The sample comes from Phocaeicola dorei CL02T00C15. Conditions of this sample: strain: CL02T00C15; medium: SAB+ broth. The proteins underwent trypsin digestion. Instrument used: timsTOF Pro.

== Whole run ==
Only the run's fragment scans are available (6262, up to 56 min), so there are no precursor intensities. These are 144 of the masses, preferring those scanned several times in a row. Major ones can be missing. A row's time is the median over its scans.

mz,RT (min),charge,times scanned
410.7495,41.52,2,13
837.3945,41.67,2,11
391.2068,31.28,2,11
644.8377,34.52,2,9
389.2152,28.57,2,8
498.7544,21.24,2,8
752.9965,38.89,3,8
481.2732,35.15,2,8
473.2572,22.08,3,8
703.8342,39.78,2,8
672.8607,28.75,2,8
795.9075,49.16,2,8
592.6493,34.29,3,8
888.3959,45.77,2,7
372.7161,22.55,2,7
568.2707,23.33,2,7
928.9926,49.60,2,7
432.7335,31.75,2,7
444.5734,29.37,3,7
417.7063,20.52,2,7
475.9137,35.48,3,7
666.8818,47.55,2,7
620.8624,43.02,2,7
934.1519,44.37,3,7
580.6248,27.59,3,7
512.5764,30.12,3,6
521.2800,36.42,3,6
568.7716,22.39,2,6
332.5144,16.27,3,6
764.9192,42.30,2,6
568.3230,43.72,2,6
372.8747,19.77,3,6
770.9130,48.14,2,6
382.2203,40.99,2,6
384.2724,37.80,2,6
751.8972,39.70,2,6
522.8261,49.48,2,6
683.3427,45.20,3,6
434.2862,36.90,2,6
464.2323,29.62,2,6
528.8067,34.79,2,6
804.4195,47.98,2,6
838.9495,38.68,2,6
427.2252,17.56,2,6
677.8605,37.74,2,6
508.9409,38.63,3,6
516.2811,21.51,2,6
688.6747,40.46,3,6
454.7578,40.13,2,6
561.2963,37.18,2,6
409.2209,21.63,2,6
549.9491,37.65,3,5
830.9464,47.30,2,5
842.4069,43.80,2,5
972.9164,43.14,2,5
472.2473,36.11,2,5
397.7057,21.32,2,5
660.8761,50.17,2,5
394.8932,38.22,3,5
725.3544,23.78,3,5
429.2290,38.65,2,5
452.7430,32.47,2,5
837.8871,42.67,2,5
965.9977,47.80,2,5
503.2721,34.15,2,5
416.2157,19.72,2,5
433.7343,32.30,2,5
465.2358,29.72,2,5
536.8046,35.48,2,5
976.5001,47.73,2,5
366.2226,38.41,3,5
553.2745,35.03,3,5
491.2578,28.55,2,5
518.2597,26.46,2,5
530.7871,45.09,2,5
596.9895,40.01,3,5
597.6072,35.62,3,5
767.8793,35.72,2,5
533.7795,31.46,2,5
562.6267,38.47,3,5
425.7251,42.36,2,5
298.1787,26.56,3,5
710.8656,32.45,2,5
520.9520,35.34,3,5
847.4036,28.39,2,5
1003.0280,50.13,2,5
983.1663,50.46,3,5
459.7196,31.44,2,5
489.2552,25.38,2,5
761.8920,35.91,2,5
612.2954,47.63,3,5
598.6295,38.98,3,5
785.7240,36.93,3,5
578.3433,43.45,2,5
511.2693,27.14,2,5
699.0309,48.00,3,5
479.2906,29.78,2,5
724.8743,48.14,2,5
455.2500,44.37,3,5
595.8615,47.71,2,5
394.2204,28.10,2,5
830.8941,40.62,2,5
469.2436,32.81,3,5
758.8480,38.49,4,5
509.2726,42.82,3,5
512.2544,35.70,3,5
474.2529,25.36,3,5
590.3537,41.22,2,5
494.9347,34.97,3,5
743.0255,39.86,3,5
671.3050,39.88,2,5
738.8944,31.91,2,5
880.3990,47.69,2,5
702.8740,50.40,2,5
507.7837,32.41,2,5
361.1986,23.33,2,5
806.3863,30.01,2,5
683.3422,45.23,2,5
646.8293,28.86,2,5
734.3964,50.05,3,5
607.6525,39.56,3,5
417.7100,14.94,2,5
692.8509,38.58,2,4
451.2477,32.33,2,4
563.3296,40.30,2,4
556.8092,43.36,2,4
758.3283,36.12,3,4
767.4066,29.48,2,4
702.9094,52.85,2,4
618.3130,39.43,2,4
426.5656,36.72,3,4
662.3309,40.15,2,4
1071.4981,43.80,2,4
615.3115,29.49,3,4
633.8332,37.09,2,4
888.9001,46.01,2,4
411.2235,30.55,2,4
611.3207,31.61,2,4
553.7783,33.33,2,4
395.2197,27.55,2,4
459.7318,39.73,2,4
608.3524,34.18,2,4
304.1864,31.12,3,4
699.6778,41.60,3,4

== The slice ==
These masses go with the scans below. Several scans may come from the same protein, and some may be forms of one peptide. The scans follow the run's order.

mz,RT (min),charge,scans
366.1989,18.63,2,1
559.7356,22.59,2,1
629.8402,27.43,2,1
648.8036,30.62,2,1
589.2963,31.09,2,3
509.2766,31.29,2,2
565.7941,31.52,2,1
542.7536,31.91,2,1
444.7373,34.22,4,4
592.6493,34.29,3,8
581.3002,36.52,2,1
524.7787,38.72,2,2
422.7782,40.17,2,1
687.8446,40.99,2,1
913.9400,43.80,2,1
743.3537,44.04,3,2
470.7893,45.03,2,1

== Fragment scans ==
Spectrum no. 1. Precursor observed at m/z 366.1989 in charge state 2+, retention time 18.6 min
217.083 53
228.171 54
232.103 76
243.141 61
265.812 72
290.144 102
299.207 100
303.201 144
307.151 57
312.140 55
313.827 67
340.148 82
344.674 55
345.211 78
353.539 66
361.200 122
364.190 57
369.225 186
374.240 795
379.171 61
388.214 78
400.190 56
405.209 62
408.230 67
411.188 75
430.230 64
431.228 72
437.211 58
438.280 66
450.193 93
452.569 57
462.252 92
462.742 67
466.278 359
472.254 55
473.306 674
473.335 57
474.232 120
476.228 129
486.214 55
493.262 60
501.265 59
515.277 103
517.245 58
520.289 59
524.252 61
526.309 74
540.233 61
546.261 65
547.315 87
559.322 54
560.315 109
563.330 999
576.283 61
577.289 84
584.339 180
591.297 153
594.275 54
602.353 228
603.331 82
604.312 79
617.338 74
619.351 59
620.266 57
Rank 1: EEVAGVK
Posterior probability: 99%
Lower-ranked matches: n/a
Peak identities: {"y3": 303.201, "y4": 374.240, "y5": 473.306, "y6": 602.353, "b5": 486.214, "y2-H2O": 228.171, "y6-H2O": 584.339, "b3-H2O": 340.148, "b4-H2O": 411.188}

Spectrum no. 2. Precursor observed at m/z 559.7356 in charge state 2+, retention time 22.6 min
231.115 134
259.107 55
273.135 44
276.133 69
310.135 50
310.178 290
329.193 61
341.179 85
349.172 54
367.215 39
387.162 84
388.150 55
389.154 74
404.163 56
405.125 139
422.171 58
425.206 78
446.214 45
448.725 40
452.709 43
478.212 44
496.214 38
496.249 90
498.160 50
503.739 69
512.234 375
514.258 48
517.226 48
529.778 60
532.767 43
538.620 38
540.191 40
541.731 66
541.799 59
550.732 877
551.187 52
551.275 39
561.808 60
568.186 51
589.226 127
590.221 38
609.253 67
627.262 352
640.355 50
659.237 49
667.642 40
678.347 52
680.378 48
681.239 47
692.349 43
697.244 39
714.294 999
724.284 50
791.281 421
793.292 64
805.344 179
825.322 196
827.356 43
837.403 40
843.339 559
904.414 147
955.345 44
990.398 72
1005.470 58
Rank 1: QFESDSDYK
Posterior probability: 99%
Lower-ranked matches: n/a
Peak identities: {"y2": 310.178, "y3": 425.206, "y4": 512.234, "y5": 627.262, "y6": 714.294, "y7": 843.339, "y7 2+": 422.171, "y8": 990.398, "b2": 276.133, "y5-H2O": 609.253, "y7-H2O": 825.322, "b2-NH3": 259.107, "b3-H2O": 387.162, "b3-NH3": 388.150, "b5-H2O": 589.226, "b5-NH3": 590.221, "b7-H2O": 791.281, "b8-NH3": 955.345, "p-H2O 2+": 550.732, "internal SDSD": 405.125}

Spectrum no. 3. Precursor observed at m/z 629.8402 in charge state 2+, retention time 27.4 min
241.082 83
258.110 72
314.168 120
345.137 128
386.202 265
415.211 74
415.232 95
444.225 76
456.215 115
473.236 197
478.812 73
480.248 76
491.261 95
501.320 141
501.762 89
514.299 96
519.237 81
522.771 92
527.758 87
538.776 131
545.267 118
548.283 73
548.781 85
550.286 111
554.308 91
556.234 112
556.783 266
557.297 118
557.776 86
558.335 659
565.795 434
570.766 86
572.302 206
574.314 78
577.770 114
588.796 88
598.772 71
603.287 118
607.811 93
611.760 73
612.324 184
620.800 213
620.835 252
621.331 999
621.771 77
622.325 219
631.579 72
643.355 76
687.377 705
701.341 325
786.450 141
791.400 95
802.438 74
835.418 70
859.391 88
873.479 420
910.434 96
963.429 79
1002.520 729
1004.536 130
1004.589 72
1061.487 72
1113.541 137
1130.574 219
Rank 1: KQESVEGLVNR
Posterior probability: 99%
Lower-ranked matches: n/a
Peak identities: {"y4": 501.320, "y5": 558.335, "y6": 687.377, "y7": 786.450, "y8": 873.479, "y9": 1002.520, "y9 2+": 501.762, "y10": 1130.574, "y10 2+": 565.795, "b3": 386.202, "b4": 473.236, "b5": 572.302, "b6": 701.341, "y10-NH3": 1113.541, "y10-H2O 2+": 556.783, "b4-NH3": 456.215, "p-H2O 2+": 620.835, "p-NH3 2+": 621.331, "internal QE": 258.110, "internal QES": 345.137}

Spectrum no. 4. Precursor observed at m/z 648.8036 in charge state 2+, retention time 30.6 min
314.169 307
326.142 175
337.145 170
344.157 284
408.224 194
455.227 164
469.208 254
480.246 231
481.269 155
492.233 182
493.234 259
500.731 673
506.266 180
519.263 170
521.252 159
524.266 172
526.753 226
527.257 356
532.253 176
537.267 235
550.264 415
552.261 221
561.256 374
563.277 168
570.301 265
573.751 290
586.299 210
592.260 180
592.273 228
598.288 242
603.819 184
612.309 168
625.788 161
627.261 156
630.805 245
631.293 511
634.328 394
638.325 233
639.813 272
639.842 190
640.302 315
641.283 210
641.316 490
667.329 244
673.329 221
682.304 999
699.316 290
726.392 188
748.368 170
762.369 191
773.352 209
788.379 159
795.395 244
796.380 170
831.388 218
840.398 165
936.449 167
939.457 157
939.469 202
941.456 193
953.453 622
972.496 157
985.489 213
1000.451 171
Rank 1: GTGQGTITDFDGK
Posterior probability: 90%
Lower-ranked matches: n/a
Peak identities: {"y6": 682.304, "y7": 795.395, "y9": 953.453, "b4": 344.157, "b9": 831.388, "y9-NH3": 936.449, "y10-H2O 2+": 532.253, "y11-NH3 2+": 561.256, "b4-H2O": 326.142, "b7-NH3": 598.288, "p-H2O 2+": 639.813, "p-NH3 2+": 640.302}

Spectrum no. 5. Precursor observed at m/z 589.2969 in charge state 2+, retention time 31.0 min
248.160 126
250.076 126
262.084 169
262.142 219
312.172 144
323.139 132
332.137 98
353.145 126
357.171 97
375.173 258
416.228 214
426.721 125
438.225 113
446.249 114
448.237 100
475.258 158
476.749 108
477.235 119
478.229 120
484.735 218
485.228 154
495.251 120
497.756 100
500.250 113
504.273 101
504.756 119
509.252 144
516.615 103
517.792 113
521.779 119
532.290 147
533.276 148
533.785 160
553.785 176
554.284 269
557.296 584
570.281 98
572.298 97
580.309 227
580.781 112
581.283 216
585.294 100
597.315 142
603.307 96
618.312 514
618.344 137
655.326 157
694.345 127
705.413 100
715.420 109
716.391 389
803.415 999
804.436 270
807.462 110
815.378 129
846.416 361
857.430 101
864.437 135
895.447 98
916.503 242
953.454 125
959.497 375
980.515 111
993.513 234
Rank 1: M[Oxidation]NISLQNVDK
Posterior probability: 99%
Lower-ranked matches: n/a
Peak identities: {"y2": 262.142, "y4": 475.258, "y5": 603.307, "y6": 716.391, "y7": 803.415, "y8": 916.503, "b2": 262.084, "b3": 375.173, "y5-H2O": 585.294, "p-CH4SO 2+": 557.296, "p-NH3 2+": 580.781}

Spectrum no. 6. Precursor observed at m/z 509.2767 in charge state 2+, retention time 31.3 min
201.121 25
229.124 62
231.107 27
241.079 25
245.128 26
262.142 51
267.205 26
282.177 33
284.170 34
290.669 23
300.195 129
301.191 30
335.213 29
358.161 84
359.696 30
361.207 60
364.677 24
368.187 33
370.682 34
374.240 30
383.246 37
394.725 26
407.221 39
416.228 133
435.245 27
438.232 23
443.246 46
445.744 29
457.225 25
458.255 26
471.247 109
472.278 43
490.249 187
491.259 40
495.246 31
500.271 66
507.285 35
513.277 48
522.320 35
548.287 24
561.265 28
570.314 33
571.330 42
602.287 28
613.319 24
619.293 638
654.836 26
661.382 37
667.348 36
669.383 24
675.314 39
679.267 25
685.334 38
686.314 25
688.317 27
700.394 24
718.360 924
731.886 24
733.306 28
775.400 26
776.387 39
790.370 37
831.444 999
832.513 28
Rank 1: SVLVEEVDK
Posterior probability: 99%
Lower-ranked matches: n/a
Peak identities: {"y2": 262.142, "y3": 361.207, "y4": 490.249, "y5": 619.293, "y6": 718.360, "y7": 831.444, "y7 2+": 416.228, "b3": 300.195, "y7-H2O 2+": 407.221, "b3-H2O": 282.177, "p-H2O 2+": 500.271, "internal VEE": 358.161, "internal VEEV": 457.225, "internal LVEE": 471.247}

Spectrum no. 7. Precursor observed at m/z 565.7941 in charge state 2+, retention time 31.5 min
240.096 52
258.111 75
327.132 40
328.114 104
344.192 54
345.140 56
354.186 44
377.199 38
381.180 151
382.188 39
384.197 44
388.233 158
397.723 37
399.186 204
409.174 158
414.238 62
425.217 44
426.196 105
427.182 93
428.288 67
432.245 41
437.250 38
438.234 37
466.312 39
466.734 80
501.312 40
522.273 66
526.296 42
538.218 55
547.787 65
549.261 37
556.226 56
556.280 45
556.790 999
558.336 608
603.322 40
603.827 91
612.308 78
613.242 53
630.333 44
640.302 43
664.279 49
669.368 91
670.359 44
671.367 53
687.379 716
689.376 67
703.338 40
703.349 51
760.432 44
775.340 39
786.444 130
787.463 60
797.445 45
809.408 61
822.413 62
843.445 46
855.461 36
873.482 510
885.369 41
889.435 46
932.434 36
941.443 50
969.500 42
Relative to scan 3, this peptide measures about 128.09 Da lighter. Recurring here: that scan's y4, y5, y6, y7 and y8. Moved by the same mass: scan 3's b3 to 258.111 (b2 here), b4 to 345.140 (b3 here).
Rank 1: QESVEGLVNR
Posterior probability: 99%
Lower-ranked matches: n/a
Peak identities: {"y3": 388.233, "y4": 501.312, "y5": 558.336, "y6": 687.379, "y6 2+": 344.192, "y7": 786.444, "y8": 873.482, "y8 2+": 437.250, "b2": 258.111, "b3": 345.140, "y6-H2O": 669.368, "y6-NH3": 670.359, "y8-H2O": 855.461, "b2-H2O": 240.096, "b3-H2O": 327.132, "b3-NH3": 328.114, "b4-H2O": 426.196, "b4-NH3": 427.182, "b5-NH3": 556.226, "b6-NH3": 613.242, "p-H2O 2+": 556.790}

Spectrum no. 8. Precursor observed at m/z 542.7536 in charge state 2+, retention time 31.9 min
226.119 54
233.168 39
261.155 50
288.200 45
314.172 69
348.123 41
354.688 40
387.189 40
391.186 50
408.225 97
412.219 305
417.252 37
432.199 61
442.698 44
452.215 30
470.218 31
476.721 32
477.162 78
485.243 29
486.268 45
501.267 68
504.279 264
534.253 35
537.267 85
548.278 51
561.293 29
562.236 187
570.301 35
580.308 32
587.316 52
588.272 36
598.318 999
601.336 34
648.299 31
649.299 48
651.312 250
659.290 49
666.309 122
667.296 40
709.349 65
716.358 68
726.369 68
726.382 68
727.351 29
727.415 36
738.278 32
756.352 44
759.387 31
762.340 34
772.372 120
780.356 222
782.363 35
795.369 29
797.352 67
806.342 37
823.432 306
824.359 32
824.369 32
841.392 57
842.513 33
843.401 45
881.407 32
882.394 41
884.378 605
Rank 1: TVSMEEFNK
Posterior probability: 99%
Lower-ranked matches: n/a
Peak identities: {"y2": 261.155, "y3": 408.225, "y4": 537.267, "y5": 666.309, "y6": 797.352, "y7": 884.378, "y7 2+": 442.698, "b7": 824.359, "y5-H2O": 648.299, "b7-H2O": 806.342, "internal SME": 348.123}

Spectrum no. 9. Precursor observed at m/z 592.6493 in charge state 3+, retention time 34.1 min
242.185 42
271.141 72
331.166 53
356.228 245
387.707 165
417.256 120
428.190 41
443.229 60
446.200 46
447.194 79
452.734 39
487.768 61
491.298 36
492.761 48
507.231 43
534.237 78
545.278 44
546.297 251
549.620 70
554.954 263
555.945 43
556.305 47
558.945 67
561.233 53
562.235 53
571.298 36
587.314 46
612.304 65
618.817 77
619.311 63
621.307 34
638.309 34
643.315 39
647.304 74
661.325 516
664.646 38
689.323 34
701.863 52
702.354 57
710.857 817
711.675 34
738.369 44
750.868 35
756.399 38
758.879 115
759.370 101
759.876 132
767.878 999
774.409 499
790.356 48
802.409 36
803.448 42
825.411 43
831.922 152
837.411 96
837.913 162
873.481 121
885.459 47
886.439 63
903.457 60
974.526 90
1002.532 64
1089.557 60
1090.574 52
Compared with scan 3, this peptide measures about 517.26 Da heavier. Shared peaks include that scan's y8 and y9. Moved by the same mass: that scan's b3 to 903.457 (b7 here), b5 to 1089.557 (b9 here).
Rank 1: EM[Oxidation]LKKQESVEGLVNR
Posterior probability: 80%
Lower-ranked matches: EM[Oxidation]LKKQEVSEGLVNR 5%
The order of two neighbouring residues is in doubt.
Peak identities for the leading candidate: {"y8": 873.481, "y9": 1002.532, "b6": 774.409, "b6 2+": 387.707, "b7": 903.457, "b9": 1089.557, "b9 2+": 545.278, "b11 2+": 638.309, "y9-H2O 2+": 492.761, "b6-H2O": 756.399, "b7-H2O": 885.459, "b7-NH3": 886.439, "b7-H2O 2+": 443.229}

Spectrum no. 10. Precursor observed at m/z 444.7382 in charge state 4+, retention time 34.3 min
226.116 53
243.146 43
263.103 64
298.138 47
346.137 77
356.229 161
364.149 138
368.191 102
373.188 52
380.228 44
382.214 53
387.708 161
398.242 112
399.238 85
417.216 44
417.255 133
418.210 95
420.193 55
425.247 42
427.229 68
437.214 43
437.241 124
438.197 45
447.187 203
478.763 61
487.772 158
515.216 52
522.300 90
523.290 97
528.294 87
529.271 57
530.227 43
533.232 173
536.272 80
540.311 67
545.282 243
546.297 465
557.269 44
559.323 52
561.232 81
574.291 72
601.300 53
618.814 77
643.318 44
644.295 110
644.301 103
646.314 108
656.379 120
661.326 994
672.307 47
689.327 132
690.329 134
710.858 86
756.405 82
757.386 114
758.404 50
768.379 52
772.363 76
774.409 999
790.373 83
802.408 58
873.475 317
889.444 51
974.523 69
Rank 1: EM[Oxidation]LKKQESVEGLVNR
Posterior probability: 60%
Lower-ranked matches: n/a
Peak identities: {"y8": 873.475, "y8 2+": 437.241, "b6": 774.409, "b6 2+": 387.708, "b9 2+": 545.282, "y10-NH3 2+": 557.269, "b6-H2O": 756.405, "b6-NH3": 757.386, "b9-H2O 2+": 536.272}

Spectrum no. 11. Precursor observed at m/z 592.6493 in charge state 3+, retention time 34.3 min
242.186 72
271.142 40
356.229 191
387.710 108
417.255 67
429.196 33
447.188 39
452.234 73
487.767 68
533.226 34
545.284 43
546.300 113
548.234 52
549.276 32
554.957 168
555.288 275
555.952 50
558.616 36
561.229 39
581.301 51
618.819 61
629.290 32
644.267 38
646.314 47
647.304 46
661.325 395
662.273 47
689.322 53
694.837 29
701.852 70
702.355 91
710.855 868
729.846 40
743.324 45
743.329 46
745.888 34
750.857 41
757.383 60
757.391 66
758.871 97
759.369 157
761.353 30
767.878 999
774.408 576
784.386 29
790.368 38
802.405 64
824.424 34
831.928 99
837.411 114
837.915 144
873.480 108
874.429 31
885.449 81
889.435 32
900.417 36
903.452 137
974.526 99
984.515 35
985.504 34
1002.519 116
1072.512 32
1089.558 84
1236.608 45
Rank 1: EM[Oxidation]LKKQESVEGLVNR
Posterior probability: 40%
Lower-ranked matches: EM[Oxidation]LKKQEVSEGLVNR 20%
The order of two neighbouring residues is in doubt.
Peak identities for the leading candidate: {"y8": 873.480, "y9": 1002.519, "b6": 774.408, "b6 2+": 387.710, "b7": 903.452, "b7 2+": 452.234, "b9": 1089.558, "b9 2+": 545.284, "y9-H2O": 984.515, "y9-NH3": 985.504, "b6-NH3": 757.391, "b7-H2O": 885.449}

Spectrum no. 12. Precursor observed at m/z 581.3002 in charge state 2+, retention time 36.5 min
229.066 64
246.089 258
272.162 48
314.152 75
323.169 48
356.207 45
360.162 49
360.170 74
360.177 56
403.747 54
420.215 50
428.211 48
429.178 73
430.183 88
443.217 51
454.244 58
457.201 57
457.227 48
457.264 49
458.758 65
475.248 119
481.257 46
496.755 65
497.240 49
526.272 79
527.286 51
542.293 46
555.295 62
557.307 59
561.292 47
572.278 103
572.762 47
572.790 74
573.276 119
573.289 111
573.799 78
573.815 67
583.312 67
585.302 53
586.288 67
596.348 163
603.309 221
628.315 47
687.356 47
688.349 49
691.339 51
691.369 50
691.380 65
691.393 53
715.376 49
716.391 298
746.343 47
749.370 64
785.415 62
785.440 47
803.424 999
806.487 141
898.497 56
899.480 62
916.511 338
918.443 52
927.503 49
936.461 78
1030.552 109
Relative to scan 5, this peptide measures about 15.99 Da lighter. Recurring here: that scan's y4, y5, y6, y7 and y8. Shifted by that mass: scan 5's b2 to 246.089.
Rank 1: MNISLQNVDK
Posterior probability: 99%
Lower-ranked matches: n/a
Peak identities: {"y4": 475.248, "y5": 603.309, "y6": 716.391, "y7": 803.424, "y8": 916.511, "y8 2+": 458.758, "y9": 1030.552, "b2": 246.089, "b6": 687.356, "y5-H2O": 585.302, "y5-NH3": 586.288, "y7-H2O": 785.415, "y8-H2O": 898.497, "y8-NH3": 899.480, "b2-NH3": 229.066, "b4-NH3": 429.178, "p-NH3 2+": 572.790, "internal QNVD": 457.201}

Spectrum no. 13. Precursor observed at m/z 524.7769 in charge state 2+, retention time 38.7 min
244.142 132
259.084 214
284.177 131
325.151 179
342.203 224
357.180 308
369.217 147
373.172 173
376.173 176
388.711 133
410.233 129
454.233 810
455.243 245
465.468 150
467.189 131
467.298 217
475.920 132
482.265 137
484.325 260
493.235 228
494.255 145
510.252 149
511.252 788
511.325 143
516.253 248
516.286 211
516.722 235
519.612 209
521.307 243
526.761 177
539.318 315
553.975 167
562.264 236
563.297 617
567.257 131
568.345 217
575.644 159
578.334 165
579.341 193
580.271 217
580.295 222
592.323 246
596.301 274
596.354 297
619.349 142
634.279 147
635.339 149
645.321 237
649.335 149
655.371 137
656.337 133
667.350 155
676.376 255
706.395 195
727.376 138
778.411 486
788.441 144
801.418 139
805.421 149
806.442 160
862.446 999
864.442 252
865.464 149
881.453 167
Rank 1: SVGEIMSIGR
Posterior probability: 90%
Lower-ranked matches: n/a
Peak identities: {"y5": 563.297, "y6": 676.376, "y7": 805.421, "y8": 862.446, "b4": 373.172}

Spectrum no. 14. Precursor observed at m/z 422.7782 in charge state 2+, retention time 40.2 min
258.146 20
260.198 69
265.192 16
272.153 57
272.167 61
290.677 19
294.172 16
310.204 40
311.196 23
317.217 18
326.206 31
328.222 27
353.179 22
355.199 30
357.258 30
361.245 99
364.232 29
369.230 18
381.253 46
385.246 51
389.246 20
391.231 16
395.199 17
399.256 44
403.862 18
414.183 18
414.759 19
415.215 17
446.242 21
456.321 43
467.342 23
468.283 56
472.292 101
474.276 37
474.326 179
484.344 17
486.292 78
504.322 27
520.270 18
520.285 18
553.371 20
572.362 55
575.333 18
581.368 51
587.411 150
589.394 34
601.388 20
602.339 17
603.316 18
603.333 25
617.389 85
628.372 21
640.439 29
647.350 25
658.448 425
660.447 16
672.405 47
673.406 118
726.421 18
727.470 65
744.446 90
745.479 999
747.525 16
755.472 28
Rank 1: VSALLTLK
Posterior probability: 99%
Lower-ranked matches: n/a
Peak identities: {"y2": 260.198, "y3": 361.245, "y4": 474.326, "y5": 587.411, "y6": 658.448, "y7": 745.479, "b3": 258.146, "y4-H2O": 456.321, "y6-H2O": 640.439, "y7-H2O": 727.470, "internal LLT": 328.222, "internal SALL": 385.246, "internal ALLT": 399.256}

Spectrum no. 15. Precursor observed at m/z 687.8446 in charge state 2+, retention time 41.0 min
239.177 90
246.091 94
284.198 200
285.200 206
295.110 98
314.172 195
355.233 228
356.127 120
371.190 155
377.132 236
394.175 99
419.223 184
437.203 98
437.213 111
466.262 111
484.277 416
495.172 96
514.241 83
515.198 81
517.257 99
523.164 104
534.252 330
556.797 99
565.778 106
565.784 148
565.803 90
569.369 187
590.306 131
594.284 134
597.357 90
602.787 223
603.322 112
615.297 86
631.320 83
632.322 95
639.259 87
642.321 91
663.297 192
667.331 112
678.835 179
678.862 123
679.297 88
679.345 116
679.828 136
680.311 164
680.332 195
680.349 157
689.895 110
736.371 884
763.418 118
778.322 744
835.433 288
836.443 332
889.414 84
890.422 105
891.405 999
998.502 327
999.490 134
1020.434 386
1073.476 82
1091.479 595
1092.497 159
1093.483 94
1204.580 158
Rank 1: GLLAELDEN[Deamidated]GNTK
Posterior probability: 98%
Lower-ranked matches: n/a
Peak identities: {"y4": 419.223, "y5": 534.252, "y6": 663.297, "y7": 778.322, "y8": 891.405, "y9": 1020.434, "y10": 1091.479, "y11": 1204.580, "y11 2+": 602.787, "b3": 284.198, "b4": 355.233, "b5": 484.277, "b6": 597.357, "y8-H2O 2+": 437.203, "y10-H2O": 1073.476, "y11-NH3 2+": 594.284, "b5-H2O": 466.262, "a6": 569.369, "p-H2O 2+": 678.835, "internal LAE": 314.172}

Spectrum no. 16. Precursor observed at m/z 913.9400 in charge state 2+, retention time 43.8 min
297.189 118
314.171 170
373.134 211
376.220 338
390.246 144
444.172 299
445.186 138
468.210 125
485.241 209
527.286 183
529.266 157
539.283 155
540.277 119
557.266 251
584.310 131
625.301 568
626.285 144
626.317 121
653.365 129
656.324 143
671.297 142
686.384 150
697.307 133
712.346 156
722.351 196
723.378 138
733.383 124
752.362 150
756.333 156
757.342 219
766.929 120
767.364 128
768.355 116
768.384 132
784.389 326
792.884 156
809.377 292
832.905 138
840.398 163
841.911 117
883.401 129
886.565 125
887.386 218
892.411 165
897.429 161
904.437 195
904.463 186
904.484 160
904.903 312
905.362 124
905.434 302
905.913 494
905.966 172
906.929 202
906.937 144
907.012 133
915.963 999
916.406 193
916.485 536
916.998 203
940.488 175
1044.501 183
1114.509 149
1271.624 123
Rank 1: EGGIQVEGAVMMPAYM[Oxidation]K
Posterior probability: 90%
Lower-ranked matches: n/a
Peak identities: {"y5": 625.301, "y6": 756.333, "y7": 887.386, "y10": 1114.509, "b5": 485.241, "b6": 584.310, "b10": 940.488, "y16-H2O 2+": 840.398, "b5-NH3": 468.210, "b8-H2O": 752.362}

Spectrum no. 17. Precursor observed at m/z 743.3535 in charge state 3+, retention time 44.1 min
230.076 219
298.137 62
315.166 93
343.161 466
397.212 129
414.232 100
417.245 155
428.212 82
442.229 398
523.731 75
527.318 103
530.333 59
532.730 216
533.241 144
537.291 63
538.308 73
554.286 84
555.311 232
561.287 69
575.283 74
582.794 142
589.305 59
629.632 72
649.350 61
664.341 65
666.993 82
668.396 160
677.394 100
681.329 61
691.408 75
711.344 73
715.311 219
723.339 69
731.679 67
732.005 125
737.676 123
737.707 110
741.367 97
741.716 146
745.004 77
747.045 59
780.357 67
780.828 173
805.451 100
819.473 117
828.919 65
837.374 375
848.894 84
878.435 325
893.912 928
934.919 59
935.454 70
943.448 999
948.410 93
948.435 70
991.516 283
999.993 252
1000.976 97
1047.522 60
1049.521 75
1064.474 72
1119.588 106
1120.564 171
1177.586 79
Rank 1: no confident match

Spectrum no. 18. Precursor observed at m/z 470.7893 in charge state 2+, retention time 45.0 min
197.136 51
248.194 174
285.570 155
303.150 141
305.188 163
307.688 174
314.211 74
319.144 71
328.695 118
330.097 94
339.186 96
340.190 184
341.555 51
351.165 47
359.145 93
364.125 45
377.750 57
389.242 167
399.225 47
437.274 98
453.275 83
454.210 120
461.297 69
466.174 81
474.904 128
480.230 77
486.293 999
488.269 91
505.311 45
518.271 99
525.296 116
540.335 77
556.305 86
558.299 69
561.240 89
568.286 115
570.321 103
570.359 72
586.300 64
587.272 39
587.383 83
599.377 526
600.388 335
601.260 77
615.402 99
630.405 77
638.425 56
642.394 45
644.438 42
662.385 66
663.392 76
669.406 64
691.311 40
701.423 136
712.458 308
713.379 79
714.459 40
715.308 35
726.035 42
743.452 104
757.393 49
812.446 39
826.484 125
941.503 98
Rank 1: DLIIPIEK
Posterior probability: 98%
Lower-ranked matches: n/a
Peak identities: {"y3": 389.242, "y4": 486.293, "y5": 599.377, "y6": 712.458, "b4-H2O": 437.274, "a3": 314.211, "internal PIE": 340.190}

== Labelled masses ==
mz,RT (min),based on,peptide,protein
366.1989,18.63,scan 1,EEVAGVK,tig
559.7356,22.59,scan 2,QFESDSDYK,tig
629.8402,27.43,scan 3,KQESVEGLVNR,tig
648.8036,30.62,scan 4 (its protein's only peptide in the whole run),GTGQGTITDFDGK,TonB-dependent receptor (A0A4R4GDP5) (rests on one peptide)
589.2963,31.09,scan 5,M[Oxidation]NISLQNVDK,tig
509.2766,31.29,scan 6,SVLVEEVDK,tig
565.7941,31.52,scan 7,QESVEGLVNR,tig
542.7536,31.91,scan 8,TVSMEEFNK,tig
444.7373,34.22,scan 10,EM[Oxidation]LKKQESVEGLVNR (uncertain),"tig, if the peptide is right"
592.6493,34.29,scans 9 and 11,EM[Oxidation]LKKQESVEGLVNR (uncertain),"tig, if the peptide is right"
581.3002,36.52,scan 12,MNISLQNVDK,tig
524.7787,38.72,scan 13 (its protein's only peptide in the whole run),SVGEIMSIGR,Carbamoyl-phosphate synthase (Glutamine-hydrolyzing) (A0AA37KBQ4) (rests on one peptide)
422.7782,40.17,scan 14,VSALLTLK,tig
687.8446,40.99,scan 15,GLLAELDEN[Deamidated]GNTK,tig
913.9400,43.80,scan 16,EGGIQVEGAVMMPAYM[Oxidation]K,tig
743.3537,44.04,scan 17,unlabelled,-
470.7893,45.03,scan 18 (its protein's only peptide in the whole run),DLIIPIEK,Iron-sulfur cluster carrier protein (A0AA37KBZ3) (rests on one peptide)

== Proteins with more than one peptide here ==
- Scans 1, 2, 3, 5, 6, 7, 8, 12, 14, 15 and 16: 10 peptides of Trigger factor (tig, A0A5C6KD54). These scans cover residues 1-18, 61-69, 170-199, 240-246, 295-303, 410-420 and 440-448 of its 451 residues. Scans 9, 10 and 11 may belong here too.